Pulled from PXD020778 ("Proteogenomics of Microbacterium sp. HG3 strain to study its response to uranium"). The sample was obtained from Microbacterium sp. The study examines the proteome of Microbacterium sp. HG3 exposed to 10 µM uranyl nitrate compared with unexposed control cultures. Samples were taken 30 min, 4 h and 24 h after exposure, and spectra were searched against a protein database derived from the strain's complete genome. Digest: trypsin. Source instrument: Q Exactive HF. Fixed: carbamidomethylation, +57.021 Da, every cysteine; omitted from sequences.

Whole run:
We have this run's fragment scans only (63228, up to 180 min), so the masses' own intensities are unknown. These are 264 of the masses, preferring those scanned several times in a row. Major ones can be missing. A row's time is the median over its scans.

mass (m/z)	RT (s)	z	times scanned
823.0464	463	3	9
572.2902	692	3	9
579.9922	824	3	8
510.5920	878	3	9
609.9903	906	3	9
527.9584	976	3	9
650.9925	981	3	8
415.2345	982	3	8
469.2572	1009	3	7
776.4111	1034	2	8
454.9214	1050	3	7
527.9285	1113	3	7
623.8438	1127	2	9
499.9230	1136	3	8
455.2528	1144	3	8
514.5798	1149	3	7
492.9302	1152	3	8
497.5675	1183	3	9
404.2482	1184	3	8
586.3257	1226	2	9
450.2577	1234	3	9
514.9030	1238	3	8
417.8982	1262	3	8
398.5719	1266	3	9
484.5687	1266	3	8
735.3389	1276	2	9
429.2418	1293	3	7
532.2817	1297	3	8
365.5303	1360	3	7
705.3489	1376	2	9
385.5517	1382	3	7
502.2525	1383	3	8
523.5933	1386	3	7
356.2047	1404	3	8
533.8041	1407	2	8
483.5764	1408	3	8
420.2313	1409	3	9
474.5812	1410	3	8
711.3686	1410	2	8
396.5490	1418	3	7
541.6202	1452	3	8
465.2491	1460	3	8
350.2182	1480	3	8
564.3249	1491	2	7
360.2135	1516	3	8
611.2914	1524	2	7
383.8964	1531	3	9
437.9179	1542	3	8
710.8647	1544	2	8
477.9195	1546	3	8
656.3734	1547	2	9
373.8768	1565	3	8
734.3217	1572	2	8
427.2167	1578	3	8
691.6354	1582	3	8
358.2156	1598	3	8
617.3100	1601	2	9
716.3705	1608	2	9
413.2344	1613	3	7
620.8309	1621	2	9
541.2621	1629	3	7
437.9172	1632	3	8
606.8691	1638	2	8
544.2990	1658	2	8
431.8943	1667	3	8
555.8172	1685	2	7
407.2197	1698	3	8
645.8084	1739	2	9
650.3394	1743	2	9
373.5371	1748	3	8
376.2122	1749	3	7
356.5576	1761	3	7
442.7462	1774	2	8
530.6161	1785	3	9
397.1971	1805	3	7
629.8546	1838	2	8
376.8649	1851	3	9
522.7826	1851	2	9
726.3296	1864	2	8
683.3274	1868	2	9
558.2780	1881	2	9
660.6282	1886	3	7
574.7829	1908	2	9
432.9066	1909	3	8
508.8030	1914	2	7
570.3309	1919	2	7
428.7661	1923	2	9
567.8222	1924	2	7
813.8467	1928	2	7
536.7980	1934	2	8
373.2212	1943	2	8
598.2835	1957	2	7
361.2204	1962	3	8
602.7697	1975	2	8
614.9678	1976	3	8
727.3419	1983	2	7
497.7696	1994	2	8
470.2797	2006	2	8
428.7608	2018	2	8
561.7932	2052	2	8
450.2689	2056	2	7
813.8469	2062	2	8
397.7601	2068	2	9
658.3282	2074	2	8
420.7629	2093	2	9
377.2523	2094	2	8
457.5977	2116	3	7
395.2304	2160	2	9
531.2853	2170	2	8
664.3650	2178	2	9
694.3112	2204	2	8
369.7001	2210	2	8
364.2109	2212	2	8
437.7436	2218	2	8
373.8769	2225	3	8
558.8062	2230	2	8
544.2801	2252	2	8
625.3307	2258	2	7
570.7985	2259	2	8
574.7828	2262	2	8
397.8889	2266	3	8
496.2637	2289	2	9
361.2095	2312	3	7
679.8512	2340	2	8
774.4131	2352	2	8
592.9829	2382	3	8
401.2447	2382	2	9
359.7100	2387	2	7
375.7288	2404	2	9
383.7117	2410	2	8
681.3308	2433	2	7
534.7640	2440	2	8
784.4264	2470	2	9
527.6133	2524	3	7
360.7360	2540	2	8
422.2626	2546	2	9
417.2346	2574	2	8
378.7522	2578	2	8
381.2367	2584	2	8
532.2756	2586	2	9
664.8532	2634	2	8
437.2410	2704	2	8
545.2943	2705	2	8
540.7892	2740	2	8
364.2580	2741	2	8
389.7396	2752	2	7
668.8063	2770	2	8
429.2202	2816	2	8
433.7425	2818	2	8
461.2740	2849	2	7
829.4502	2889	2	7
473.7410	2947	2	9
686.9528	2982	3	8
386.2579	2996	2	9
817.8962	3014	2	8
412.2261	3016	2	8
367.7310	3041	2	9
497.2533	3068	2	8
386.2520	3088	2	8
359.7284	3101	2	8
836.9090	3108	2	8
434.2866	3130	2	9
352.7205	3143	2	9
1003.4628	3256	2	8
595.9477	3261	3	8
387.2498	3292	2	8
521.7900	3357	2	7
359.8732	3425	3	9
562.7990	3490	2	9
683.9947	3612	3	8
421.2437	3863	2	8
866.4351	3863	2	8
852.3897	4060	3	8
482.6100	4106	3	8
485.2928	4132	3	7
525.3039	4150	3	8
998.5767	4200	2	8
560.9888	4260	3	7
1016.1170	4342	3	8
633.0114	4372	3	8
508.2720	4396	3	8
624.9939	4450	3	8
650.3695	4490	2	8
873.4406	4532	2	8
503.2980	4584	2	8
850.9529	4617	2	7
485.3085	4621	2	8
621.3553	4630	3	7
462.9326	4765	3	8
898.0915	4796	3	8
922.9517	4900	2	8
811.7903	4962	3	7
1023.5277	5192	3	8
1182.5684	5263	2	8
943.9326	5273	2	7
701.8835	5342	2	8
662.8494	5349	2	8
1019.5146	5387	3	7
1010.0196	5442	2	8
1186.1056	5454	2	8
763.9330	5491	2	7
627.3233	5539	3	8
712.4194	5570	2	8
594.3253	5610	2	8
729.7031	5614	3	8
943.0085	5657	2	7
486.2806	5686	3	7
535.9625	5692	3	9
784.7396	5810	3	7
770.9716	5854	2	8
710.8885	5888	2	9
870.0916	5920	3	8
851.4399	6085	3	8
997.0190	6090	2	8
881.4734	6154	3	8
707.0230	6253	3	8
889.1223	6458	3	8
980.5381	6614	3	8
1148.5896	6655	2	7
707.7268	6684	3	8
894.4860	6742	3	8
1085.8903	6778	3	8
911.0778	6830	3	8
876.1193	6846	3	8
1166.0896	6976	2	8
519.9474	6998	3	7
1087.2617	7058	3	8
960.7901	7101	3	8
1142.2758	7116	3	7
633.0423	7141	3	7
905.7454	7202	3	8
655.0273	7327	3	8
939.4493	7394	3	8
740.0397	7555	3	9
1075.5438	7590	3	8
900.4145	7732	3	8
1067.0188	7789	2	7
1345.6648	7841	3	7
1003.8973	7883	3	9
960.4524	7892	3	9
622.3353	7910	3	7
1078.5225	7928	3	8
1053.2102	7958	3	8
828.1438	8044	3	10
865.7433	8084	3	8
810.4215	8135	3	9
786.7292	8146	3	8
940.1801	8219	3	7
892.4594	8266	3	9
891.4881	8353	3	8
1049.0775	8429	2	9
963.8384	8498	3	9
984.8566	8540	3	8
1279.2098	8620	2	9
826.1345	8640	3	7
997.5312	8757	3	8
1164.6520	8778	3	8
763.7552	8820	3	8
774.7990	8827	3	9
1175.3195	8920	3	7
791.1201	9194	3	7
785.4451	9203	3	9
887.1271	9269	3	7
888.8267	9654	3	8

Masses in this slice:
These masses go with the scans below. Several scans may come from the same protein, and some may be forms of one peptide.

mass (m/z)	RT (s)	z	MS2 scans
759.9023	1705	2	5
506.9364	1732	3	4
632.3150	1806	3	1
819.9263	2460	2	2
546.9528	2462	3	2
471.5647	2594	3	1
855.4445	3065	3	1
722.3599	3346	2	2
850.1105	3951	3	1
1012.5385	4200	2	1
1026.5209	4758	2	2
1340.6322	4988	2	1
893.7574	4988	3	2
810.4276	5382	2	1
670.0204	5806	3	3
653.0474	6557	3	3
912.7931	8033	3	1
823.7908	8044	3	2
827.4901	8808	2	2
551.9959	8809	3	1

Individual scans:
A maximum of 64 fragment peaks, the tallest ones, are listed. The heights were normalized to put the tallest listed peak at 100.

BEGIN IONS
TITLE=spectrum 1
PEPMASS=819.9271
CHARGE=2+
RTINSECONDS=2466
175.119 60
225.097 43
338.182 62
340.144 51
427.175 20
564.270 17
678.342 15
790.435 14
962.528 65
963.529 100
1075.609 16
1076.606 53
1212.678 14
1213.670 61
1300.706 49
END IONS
Match: AMHSHITALLPEYR (99%)
From: N-acetyltransferase domain-containing protein (MLI01_30640, A0A4Y4BBH0, Microbacterium maritypicum)
Fragment assignments:
| m/z | ion |
|---|---|
| 175.119 | y1 |
| 225.097 | internal HS |
| 338.182 | y2 |
| 340.144 | b3 |
| 427.175 | b4 |
| 564.270 | y4 |
| 790.435 | y6 |
| 962.528 | y8 |
| 1075.609 | y9 |
| 1212.678 | y10 |

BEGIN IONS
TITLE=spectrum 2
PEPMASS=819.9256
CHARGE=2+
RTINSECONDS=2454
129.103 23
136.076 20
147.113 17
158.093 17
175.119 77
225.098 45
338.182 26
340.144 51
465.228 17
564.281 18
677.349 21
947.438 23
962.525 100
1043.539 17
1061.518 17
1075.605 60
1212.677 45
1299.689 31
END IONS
Same precursor as scan 1 and at about the same time. Recurring here: that scan's b3, y1, y2, y4, y8, y9 and y10.
Match: AMHSHITALLPEYR (99%)
From: N-acetyltransferase domain-containing protein (MLI01_30640, A0A4Y4BBH0, Microbacterium maritypicum)
Fragment assignments:
| m/z | ion |
|---|---|
| 136.076 | imm Y |
| 158.093 | y1-NH3 |
| 175.119 | y1 |
| 225.098 | internal HS |
| 338.182 | y2 |
| 340.144 | b3 |
| 564.281 | y4 |
| 677.349 | y5 |
| 962.525 | y8 |
| 1075.605 | y9 |
| 1212.677 | y10 |
| 1299.689 | y11 |

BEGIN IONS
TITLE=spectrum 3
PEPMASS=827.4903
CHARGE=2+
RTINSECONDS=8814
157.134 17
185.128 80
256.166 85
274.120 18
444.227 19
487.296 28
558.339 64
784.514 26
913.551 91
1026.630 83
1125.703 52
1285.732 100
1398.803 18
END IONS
Match: LAALCVLELLAGLAAR (99%)
From: Agmatinase family protein (NMQ05_13350, A0ACD4B433, Microbacterium maritypicum)
Fragment assignments:
| m/z | ion |
|---|---|
| 157.134 | a2 |
| 185.128 | b2 |
| 256.166 | b3 |
| 444.227 | internal ALCV |
| 487.296 | y5 |
| 558.339 | y6 |
| 784.514 | y8 |
| 913.551 | y9 |
| 1026.630 | y10 |
| 1125.703 | y11 |
| 1285.732 | y12 |
| 1398.803 | y13 |

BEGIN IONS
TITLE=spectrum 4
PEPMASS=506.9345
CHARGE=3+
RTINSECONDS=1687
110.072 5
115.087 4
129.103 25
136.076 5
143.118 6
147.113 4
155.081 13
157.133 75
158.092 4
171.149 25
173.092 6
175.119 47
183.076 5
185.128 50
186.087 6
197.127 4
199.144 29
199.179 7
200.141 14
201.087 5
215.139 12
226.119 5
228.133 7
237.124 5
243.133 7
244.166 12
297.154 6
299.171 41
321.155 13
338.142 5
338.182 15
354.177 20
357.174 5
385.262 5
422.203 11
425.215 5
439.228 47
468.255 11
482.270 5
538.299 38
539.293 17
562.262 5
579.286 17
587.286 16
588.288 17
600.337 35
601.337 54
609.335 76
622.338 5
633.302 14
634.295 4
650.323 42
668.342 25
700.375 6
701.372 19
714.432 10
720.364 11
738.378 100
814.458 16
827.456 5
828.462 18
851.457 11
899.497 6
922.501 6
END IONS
Match: EGKGPQAIEAVTYR (99%)
Fragment assignments:
| m/z | ion |
|---|---|
| 136.076 | imm Y |
| 155.081 | internal GP |
| 157.133 | internal AI-CO |
| 158.092 | y1-NH3 |
| 173.092 | internal EA-CO |
| 175.119 | y1 |
| 183.076 | internal EA-H2O |
| 185.128 | internal AI |
| 201.087 | internal EA |
| 215.139 | internal IE-CO |
| 226.119 | b5-H2O(2+) |
| 243.133 | internal IE |
| 297.154 | b3-H2O |
| 321.155 | y2-NH3 |
| 338.182 | y2 |
| 354.177 | b4-H2O |
| 422.203 | y3-NH3 |
| 439.228 | y3 |
| 538.299 | y4 |
| 579.286 | b6-H2O |
| 609.335 | y5 |
| 650.323 | b7-H2O |
| 668.342 | b7 |
| 720.364 | y6-H2O |
| 738.378 | y6 |
| 851.457 | y7 |
| 922.501 | y8 |

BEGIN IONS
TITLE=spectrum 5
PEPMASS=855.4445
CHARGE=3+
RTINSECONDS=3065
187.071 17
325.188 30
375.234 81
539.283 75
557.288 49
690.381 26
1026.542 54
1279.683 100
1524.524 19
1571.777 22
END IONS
Match: EGIKEPVQIGSM[+15.9949]PGVAQHSLDSLR (90%)
Fragment assignments:
| m/z | ion |
|---|---|
| 187.071 | b2 |
| 325.188 | internal PVQ |
| 375.234 | y3 |
| 539.283 | b5-H2O |
| 557.288 | b5 |
| 690.381 | y6 |
| 1026.542 | y9 |
| 1279.683 | y12 |

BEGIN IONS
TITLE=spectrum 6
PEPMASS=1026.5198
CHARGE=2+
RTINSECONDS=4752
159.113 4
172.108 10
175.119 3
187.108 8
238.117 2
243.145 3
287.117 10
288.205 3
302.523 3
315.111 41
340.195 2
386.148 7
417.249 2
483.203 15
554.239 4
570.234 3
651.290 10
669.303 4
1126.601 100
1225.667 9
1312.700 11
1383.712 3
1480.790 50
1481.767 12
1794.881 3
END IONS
Match: SVAPGCPASVPGGLQAWELR (99%)
From: Agmatinase family protein (NMQ05_13350, A0ACD4B433, Microbacterium maritypicum)
Fragment assignments:
| m/z | ion |
|---|---|
| 159.113 | a2 |
| 175.119 | y1 |
| 187.108 | b2 |
| 288.205 | y2 |
| 315.111 | internal PGC |
| 386.148 | internal APGC |
| 417.249 | y3 |
| 483.203 | internal PGCPA |
| 554.239 | b6-H2O |
| 570.234 | internal PGCPAS |
| 651.290 | b7-H2O |
| 669.303 | b7 |
| 1126.601 | y10 |
| 1225.667 | y11 |
| 1312.700 | y12 |
| 1480.790 | y14 |
| 1794.881 | y17 |

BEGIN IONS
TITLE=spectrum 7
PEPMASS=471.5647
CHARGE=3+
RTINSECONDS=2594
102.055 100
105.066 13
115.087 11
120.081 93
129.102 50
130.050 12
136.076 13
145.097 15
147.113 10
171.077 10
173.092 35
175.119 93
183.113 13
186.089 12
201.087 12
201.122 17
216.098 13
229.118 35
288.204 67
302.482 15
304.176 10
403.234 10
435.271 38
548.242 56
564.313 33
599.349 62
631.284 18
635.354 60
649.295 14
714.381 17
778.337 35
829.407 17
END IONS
Match: RFEDTEAEFIR (99%)
Fragment assignments:
| m/z | ion |
|---|---|
| 102.055 | imm E |
| 120.081 | imm F |
| 173.092 | internal EA-CO |
| 175.119 | y1 |
| 201.087 | internal EA |
| 288.204 | y2 |
| 304.176 | b2 |
| 435.271 | y3 |
| 548.242 | b4 |
| 564.313 | y4 |
| 631.284 | b5-H2O |
| 635.354 | y5 |
| 649.295 | b5 |
| 778.337 | b6 |

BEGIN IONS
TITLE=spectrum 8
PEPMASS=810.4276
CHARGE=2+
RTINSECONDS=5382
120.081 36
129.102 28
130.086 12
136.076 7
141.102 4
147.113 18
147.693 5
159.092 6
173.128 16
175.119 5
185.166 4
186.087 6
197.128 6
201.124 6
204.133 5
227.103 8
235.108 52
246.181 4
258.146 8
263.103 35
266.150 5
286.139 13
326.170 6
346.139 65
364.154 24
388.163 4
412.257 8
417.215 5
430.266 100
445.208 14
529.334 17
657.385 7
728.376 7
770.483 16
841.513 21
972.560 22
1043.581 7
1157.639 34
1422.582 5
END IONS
Match: DFTVNAMALQVPSVK (99%)
Fragment assignments:
| m/z | ion |
|---|---|
| 120.081 | imm F |
| 129.102 | y1-H2O |
| 130.086 | y1-NH3 |
| 147.113 | y1 |
| 173.128 | internal TV-CO |
| 186.087 | internal NA |
| 197.128 | internal VP |
| 201.124 | internal TV |
| 235.108 | a2 |
| 246.181 | y2 |
| 263.103 | b2 |
| 346.139 | b3-H2O |
| 364.154 | b3 |
| 388.163 | internal NAMA |
| 412.257 | y4-H2O |
| 430.266 | y4 |
| 445.208 | b4-H2O |
| 529.334 | y5 |
| 657.385 | y6 |
| 770.483 | y7 |
| 841.513 | y8 |
| 972.560 | y9 |
| 1043.581 | y10 |
| 1157.639 | y11 |

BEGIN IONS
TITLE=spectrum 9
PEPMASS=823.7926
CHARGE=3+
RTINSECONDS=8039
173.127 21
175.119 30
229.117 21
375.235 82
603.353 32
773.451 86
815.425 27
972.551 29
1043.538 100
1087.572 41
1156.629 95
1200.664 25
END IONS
Match: TIRDLDTVELILDAQGLLDSIR (90%)
From: N-acetyltransferase domain-containing protein (MLI01_30640, A0A4Y4BBH0, Microbacterium maritypicum)
Fragment assignments:
| m/z | ion |
|---|---|
| 175.119 | y1 |
| 229.117 | internal DL |
| 375.235 | y3 |
| 603.353 | y5 |
| 773.451 | y7 |
| 815.425 | b7 |
| 972.551 | y9 |
| 1043.538 | b9 |
| 1087.572 | y10 |
| 1156.629 | b10 |
| 1200.664 | y11 |

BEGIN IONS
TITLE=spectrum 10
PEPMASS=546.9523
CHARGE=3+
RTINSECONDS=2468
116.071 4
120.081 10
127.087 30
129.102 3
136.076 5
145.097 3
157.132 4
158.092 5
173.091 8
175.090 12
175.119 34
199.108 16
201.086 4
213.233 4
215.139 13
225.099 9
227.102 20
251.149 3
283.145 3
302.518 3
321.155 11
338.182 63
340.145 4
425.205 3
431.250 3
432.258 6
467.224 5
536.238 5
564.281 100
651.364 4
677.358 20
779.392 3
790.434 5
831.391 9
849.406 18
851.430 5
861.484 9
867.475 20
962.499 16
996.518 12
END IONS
Same neutral mass as scan 2, at another charge and at about the same time. Recurring here: that scan's b3, y1, y2, y4 and y5.
Match: AMHSHITALLPEYR (99%)
From: N-acetyltransferase domain-containing protein (MLI01_30640, A0A4Y4BBH0, Microbacterium maritypicum)
Fragment assignments:
| m/z | ion |
|---|---|
| 136.076 | imm Y |
| 145.097 | internal TA-CO |
| 158.092 | y1-NH3 |
| 173.091 | internal TA |
| 175.090 | a2 |
| 175.119 | y1 |
| 199.108 | internal PE-CO |
| 215.139 | internal IT |
| 225.099 | internal HS |
| 227.102 | internal PE |
| 251.149 | internal HI |
| 321.155 | y2-NH3 |
| 338.182 | y2 |
| 340.145 | b3 |
| 425.205 | b8(2+) |
| 431.250 | y7(2+) |
| 467.224 | y3 |
| 564.281 | y4 |
| 677.358 | y5 |
| 790.434 | y6 |
| 831.391 | b8-H2O |
| 849.406 | b8 |
| 861.484 | y7 |
| 962.499 | b9 |

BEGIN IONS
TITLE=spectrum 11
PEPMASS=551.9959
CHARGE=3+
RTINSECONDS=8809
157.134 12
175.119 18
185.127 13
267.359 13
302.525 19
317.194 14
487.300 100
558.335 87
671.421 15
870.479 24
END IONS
The same neutral mass as scan 3, at another charge and at about the same time. The peaks in common include scan 3's b2, y5 and y6.
Match: LAALCVLELLAGLAAR (90%)
From: Agmatinase family protein (NMQ05_13350, A0ACD4B433, Microbacterium maritypicum)
Fragment assignments:
| m/z | ion |
|---|---|
| 157.134 | a2 |
| 175.119 | y1 |
| 185.127 | b2 |
| 317.194 | y3 |
| 487.300 | y5 |
| 558.335 | y6 |
| 671.421 | y7 |
| 870.479 | b8 |

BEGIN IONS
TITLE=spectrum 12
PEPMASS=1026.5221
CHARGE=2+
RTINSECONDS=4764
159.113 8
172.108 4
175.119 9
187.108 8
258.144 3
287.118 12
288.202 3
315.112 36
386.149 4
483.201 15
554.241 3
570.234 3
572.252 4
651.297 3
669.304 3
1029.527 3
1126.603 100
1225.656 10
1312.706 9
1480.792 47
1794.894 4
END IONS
Same precursor as scan 6 and at about the same time. Shared peaks include scan 6's b7, y1, y2, y10, y11, y12, y14 and y17.
Match: SVAPGCPASVPGGLQAWELR (99%)
From: Agmatinase family protein (NMQ05_13350, A0ACD4B433, Microbacterium maritypicum)
Fragment assignments:
| m/z | ion |
|---|---|
| 159.113 | a2 |
| 175.119 | y1 |
| 187.108 | b2 |
| 258.144 | b3 |
| 288.202 | y2 |
| 315.112 | internal PGC |
| 386.149 | internal APGC |
| 483.201 | internal PGCPA |
| 554.241 | b6-H2O |
| 570.234 | internal PGCPAS |
| 572.252 | b6 |
| 651.297 | b7-H2O |
| 669.304 | b7 |
| 1126.603 | y10 |
| 1225.656 | y11 |
| 1312.706 | y12 |
| 1480.792 | y14 |
| 1794.894 | y17 |

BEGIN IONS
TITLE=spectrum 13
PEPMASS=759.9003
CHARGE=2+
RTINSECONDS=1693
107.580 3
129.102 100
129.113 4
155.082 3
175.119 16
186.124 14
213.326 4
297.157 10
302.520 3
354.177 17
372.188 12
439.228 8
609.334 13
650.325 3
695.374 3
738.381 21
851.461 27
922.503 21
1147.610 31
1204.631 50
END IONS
Same neutral mass as scan 4, in a different charge state and at about the same time. Recurring here: scan 4's y1, y3, y5, y6, y7 and y8.
Match: EGKGPQAIEAVTYR (99%)
Fragment assignments:
| m/z | ion |
|---|---|
| 129.113 | imm R |
| 155.082 | internal GP |
| 175.119 | y1 |
| 186.124 | internal GK |
| 297.157 | b3-H2O |
| 354.177 | b4-H2O |
| 372.188 | b4 |
| 439.228 | y3 |
| 609.334 | y5 |
| 650.325 | b7-H2O |
| 695.374 | y13(2+) |
| 738.381 | y6 |
| 851.461 | y7 |
| 922.503 | y8 |
| 1147.610 | y10 |
| 1204.631 | y11 |

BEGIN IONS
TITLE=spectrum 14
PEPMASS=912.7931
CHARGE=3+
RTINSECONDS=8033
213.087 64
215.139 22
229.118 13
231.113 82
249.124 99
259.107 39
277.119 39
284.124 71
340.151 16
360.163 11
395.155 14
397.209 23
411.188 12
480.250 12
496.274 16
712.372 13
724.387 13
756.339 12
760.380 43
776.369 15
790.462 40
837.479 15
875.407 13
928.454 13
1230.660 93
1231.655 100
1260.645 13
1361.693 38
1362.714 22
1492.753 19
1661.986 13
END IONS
Match: not identified

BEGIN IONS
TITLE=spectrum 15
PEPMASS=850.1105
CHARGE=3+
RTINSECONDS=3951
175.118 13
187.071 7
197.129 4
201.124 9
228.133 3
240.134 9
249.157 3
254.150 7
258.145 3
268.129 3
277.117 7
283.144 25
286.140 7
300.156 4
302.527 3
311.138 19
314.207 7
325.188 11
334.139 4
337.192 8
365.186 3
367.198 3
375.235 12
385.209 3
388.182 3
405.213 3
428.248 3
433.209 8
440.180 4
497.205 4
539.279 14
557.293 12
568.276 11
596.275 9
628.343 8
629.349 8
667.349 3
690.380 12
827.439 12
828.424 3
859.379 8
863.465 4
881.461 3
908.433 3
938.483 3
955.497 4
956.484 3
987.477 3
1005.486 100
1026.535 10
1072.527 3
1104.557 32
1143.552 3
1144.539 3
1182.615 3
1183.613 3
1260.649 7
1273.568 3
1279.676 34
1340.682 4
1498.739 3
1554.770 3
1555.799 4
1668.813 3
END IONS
Compared with scan 5, the neutral mass is about 16.00 Da lighter. The peaks in common include scan 5's b2, b5, y3, y6, y9 and y12.
Match: EGIKEPVQIGSMPGVAQHSLDSLR (99%)
Fragment assignments:
| m/z | ion |
|---|---|
| 175.118 | y1 |
| 187.071 | b2 |
| 228.133 | internal GVA |
| 240.134 | internal IGS-H2O |
| 254.150 | internal PGV |
| 258.145 | internal IGS |
| 300.156 | b3 |
| 325.188 | internal PVQ |
| 375.235 | y3 |
| 405.213 | y7-H2O(2+) |
| 428.248 | b4 |
| 539.279 | b5-H2O |
| 557.293 | b5 |
| 690.380 | y6 |
| 827.439 | y7 |
| 863.465 | b8-H2O |
| 881.461 | b8 |
| 938.483 | y8-NH3 |
| 955.497 | y8 |
| 1026.535 | y9 |
| 1182.615 | y11 |
| 1183.613 | y11+i |
| 1279.676 | y12 |
| 1554.770 | y15 |

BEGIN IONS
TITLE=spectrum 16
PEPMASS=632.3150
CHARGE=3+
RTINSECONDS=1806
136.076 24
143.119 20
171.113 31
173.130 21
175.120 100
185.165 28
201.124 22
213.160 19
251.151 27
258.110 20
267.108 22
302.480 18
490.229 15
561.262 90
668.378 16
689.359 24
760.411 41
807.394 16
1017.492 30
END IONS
Match: VALHEADAAADAAKAEADR (90%)
Fragment assignments:
| m/z | ion |
|---|---|
| 143.119 | a2 |
| 171.113 | b2 |
| 175.120 | y1 |
| 251.151 | internal LH |
| 258.110 | internal ADA |
| 267.108 | internal HE |
| 490.229 | y4 |
| 561.262 | y5 |
| 689.359 | y6 |
| 807.394 | b8 |
| 1017.492 | y10 |

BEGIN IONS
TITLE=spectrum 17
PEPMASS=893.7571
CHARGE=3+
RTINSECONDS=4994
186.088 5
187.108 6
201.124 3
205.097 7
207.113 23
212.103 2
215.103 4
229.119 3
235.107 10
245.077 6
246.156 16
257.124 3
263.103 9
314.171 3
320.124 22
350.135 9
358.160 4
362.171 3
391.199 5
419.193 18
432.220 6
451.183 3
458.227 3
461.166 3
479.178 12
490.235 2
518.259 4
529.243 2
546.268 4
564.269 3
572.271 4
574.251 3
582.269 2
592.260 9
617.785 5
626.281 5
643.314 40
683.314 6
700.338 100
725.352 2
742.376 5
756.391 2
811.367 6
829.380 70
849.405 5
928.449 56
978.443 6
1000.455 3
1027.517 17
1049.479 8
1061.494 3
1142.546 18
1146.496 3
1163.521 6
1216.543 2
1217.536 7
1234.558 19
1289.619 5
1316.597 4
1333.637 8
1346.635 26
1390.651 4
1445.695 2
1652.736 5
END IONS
Match: SFDEIKEEANAVGFDVVEGPNGEAR (99%)
Fragment assignments:
| m/z | ion |
|---|---|
| 186.088 | internal AN |
| 187.108 | internal DV-CO |
| 201.124 | internal VE-CO |
| 205.097 | internal GF |
| 207.113 | a2 |
| 212.103 | internal PN |
| 215.103 | internal DV |
| 229.119 | internal VE |
| 235.107 | b2 |
| 245.077 | internal DE |
| 246.156 | y2 |
| 257.124 | internal ANA |
| 263.103 | internal FD |
| 314.171 | internal DVV |
| 320.124 | internal GFD |
| 350.135 | b3 |
| 358.160 | internal DEI |
| 362.171 | internal FDV |
| 419.193 | internal VGFD |
| 432.220 | y4 |
| 451.183 | a4 |
| 458.227 | internal KEEA |
| 461.166 | b4-H2O |
| 479.178 | b4 |
| 546.268 | y5 |
| 564.269 | a5 |
| 574.251 | b5-H2O |
| 582.269 | b10(2+) |
| 592.260 | b5 |
| 617.785 | b11(2+) |
| 643.314 | y6 |
| 683.314 | y7-NH3 |
| 700.338 | y7 |
| 811.367 | y8-H2O |
| 829.380 | y8 |
| 849.405 | b7 |
| 928.449 | y9 |
| 978.443 | b8 |
| 1027.517 | y10 |
| 1049.479 | b9 |
| 1142.546 | y11 |
| 1146.496 | b10-NH3 |
| 1163.521 | b10 |
| 1216.543 | b11-H2O |
| 1234.558 | b11 |
| 1289.619 | y12 |
| 1316.597 | b12-NH3 |
| 1333.637 | b12 |
| 1346.635 | y13 |
| 1390.651 | b13 |
| 1445.695 | y14 |
| 1652.736 | b15 |

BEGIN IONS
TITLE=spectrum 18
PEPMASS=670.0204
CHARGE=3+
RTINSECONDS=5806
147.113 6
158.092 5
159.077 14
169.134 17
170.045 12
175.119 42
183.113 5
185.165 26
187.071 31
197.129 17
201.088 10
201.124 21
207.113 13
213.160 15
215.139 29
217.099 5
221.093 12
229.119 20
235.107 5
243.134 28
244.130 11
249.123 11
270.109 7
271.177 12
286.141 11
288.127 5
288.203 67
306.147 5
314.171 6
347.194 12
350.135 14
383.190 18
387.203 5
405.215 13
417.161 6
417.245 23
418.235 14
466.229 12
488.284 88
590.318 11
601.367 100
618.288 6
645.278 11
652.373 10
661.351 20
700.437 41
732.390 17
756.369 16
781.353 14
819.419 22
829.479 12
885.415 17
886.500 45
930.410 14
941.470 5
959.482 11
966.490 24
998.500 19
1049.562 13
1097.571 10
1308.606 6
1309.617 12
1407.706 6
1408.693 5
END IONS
Match: VGFTPVGETAYGEVIAEIR (99%)
From: GNAT family N-acetyltransferase (NMQ05_05550, A0ACD4B873, Microbacterium maritypicum)
Fragment assignments:
| m/z | ion |
|---|---|
| 158.092 | y1-NH3 |
| 159.077 | internal GE-CO |
| 169.134 | internal PV-CO |
| 175.119 | y1 |
| 185.165 | internal VI-CO |
| 187.071 | internal GE |
| 197.129 | internal PV |
| 201.088 | internal AE |
| 207.113 | internal AY-CO |
| 213.160 | internal VI |
| 215.139 | internal EI-CO |
| 221.093 | internal YG |
| 235.107 | internal AY |
| 243.134 | internal EI |
| 249.123 | internal FT |
| 271.177 | y2-NH3 |
| 286.141 | internal VGE |
| 288.203 | y2 |
| 306.147 | internal GFT |
| 314.171 | internal IAE |
| 350.135 | internal YGE |
| 383.190 | internal PVGE |
| 387.203 | b4-H2O |
| 405.215 | b4 |
| 417.245 | y3 |
| 488.284 | y4 |
| 601.367 | y5 |
| 700.437 | y6 |
| 829.479 | y7 |
| 886.500 | y8 |
| 941.470 | b10-H2O |
| 959.482 | b10 |
| 1049.562 | y9 |
| 1308.606 | b13 |
Probable co-eluting peptide: VETDAELDGIFSAATAAAEK/3 at m/z 670.33, with y1 147.113, b2 229.119, y3 347.194, y6 590.318, y7 661.351, y8 732.390, y9 819.419, b9 930.410, y10 966.490

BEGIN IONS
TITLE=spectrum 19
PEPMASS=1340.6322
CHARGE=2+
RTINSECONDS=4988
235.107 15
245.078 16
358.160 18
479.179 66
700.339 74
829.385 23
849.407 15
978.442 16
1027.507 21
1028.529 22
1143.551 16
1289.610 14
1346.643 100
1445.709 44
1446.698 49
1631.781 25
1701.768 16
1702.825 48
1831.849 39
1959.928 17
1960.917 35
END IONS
Relative to scan 17, the neutral mass is about 1.00 Da heavier. Recurring here: scan 17's b7, b8, y7, y8, y10, y12, y13 and y14.
Match: SFDEIKEEAN[+0.9840]AVGFDVVEGPNGEAR (80%); else SFDEIKEEANAVGFDVVEGPNGEAR picked at isotope +1 (10%)
Fragment assignments, assuming the first:
| m/z | ion |
|---|---|
| 235.107 | b2 |
| 245.078 | internal DE |
| 358.160 | internal DEI |
| 479.179 | b4 |
| 700.339 | y7 |
| 829.385 | y8 |
| 849.407 | b7 |
| 978.442 | b8 |
| 1027.507 | y10 |
| 1289.610 | y12 |
| 1346.643 | y13 |
| 1445.709 | y14 |
| 1631.781 | y16 |
| 1702.825 | y17 |
| 1831.849 | y18 |
| 1960.917 | y19 |

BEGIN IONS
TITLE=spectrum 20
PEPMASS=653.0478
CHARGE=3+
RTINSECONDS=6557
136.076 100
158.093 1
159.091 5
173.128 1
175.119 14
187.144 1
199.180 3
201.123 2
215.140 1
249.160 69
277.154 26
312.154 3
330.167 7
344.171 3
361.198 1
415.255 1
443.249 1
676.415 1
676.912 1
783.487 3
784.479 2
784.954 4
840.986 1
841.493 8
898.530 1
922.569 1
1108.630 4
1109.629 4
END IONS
Match: YLLTDLIGERPLVIWR (90%)
Fragment assignments:
| m/z | ion |
|---|---|
| 136.076 | imm Y |
| 158.093 | y1-NH3 |
| 159.091 | imm W |
| 175.119 | y1 |
| 187.144 | internal LT-CO |
| 215.140 | internal LT |
| 249.160 | a2 |
| 277.154 | b2 |
| 312.154 | internal LTD-H2O |
| 330.167 | internal LTD |
| 344.171 | y2-NH3 |
| 361.198 | y2 |
| 443.249 | internal LLTD |
| 676.415 | y11(2+) |
| 676.912 | y11(2+)+i |
| 783.487 | y6 |
| 840.986 | y14(2+) |
| 922.569 | y7-NH3 |
| 1108.630 | y9-NH3 |
| 1109.629 | y9-NH3+i |

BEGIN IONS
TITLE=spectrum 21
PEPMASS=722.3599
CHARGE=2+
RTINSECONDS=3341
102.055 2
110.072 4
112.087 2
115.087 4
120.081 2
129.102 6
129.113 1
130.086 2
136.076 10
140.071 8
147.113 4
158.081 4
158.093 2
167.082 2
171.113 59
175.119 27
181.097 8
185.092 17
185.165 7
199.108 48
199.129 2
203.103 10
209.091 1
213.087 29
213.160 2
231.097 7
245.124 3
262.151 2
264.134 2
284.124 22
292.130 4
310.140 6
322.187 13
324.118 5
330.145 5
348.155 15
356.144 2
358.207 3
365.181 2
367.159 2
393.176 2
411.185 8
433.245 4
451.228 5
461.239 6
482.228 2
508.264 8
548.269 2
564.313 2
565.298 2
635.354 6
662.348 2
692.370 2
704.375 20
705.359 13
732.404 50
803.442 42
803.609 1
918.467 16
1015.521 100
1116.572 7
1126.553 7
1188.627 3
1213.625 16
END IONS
Match: ETPTPDAPAIEFR (99%)
Fragment assignments:
| m/z | ion |
|---|---|
| 102.055 | a1 |
| 112.087 | imm R-NH3 |
| 120.081 | imm F |
| 129.113 | imm R |
| 158.093 | y1-NH3 |
| 171.113 | internal TP-CO |
| 175.119 | y1 |
| 181.097 | internal TP-H2O |
| 199.108 | internal TP |
| 203.103 | a2 |
| 213.087 | b2-H2O |
| 231.097 | b2 |
| 284.124 | internal PDA |
| 310.140 | b3-H2O |
| 322.187 | y2 |
| 411.185 | b4-H2O |
| 451.228 | y3 |
| 461.239 | internal AIEF |
| 482.228 | internal PTPDA |
| 508.264 | y9(2+) |
| 564.313 | y4 |
| 565.298 | internal PDAPAI |
| 635.354 | y5 |
| 732.404 | y6 |
| 803.442 | y7 |
| 918.467 | y8 |
| 1015.521 | y9 |
| 1116.572 | y10 |
| 1213.625 | y11 |

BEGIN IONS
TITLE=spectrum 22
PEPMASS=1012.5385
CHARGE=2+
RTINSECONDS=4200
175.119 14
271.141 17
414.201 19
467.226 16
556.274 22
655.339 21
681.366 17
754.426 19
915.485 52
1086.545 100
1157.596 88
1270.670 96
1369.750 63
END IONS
Match: AAVGAADVVIAGNPTLAEAASR (90%)
Fragment assignments:
| m/z | ion |
|---|---|
| 175.119 | y1 |
| 556.274 | b7 |
| 655.339 | b8 |
| 915.485 | y9 |
| 1086.545 | y11 |
| 1157.596 | y12 |
| 1270.670 | y13 |
| 1369.750 | y14 |

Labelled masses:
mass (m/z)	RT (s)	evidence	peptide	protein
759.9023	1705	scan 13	EGKGPQAIEAVTYR	-
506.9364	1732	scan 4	EGKGPQAIEAVTYR	-
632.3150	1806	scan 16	VALHEADAAADAAKAEADR	-
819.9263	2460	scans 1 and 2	AMHSHITALLPEYR	N-acetyltransferase domain-containing protein (A0A4Y4BBH0)
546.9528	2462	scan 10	AMHSHITALLPEYR	N-acetyltransferase domain-containing protein (A0A4Y4BBH0)
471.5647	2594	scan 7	RFEDTEAEFIR	-
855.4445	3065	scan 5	EGIKEPVQIGSM[+15.9949]PGVAQHSLDSLR	-
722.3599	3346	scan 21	ETPTPDAPAIEFR	-
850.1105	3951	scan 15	EGIKEPVQIGSMPGVAQHSLDSLR	-
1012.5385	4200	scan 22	AAVGAADVVIAGNPTLAEAASR	-
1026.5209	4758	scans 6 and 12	SVAPGCPASVPGGLQAWELR	Agmatinase family protein (A0ACD4B433)
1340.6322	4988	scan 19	SFDEIKEEAN[+0.9840]AVGFDVVEGPNGEAR (uncertain)	-
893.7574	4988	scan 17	SFDEIKEEANAVGFDVVEGPNGEAR	-
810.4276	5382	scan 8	DFTVNAMALQVPSVK	-
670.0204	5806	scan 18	VGFTPVGETAYGEVIAEIR	GNAT family N-acetyltransferase (A0ACD4B873)
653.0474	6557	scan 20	YLLTDLIGERPLVIWR	-
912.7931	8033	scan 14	unassigned	-
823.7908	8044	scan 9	TIRDLDTVELILDAQGLLDSIR	N-acetyltransferase domain-containing protein (A0A4Y4BBH0)
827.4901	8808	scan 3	LAALCVLELLAGLAAR	Agmatinase family protein (A0ACD4B433)
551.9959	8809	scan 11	LAALCVLELLAGLAAR	Agmatinase family protein (A0ACD4B433)

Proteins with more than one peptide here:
- Scans 1, 2, 9 and 10: 2 peptides of N-acetyltransferase domain-containing protein (MLI01_30640, A0A4Y4BBH0, Microbacterium maritypicum). These scans cover residues 21-42 and 91-104 of its 247 residues.
- Scans 3, 6, 11 and 12: 2 peptides of Agmatinase family protein (NMQ05_13350, A0ACD4B433, Microbacterium maritypicum). These scans cover residues 241-260 and 294-309 of its 310 residues.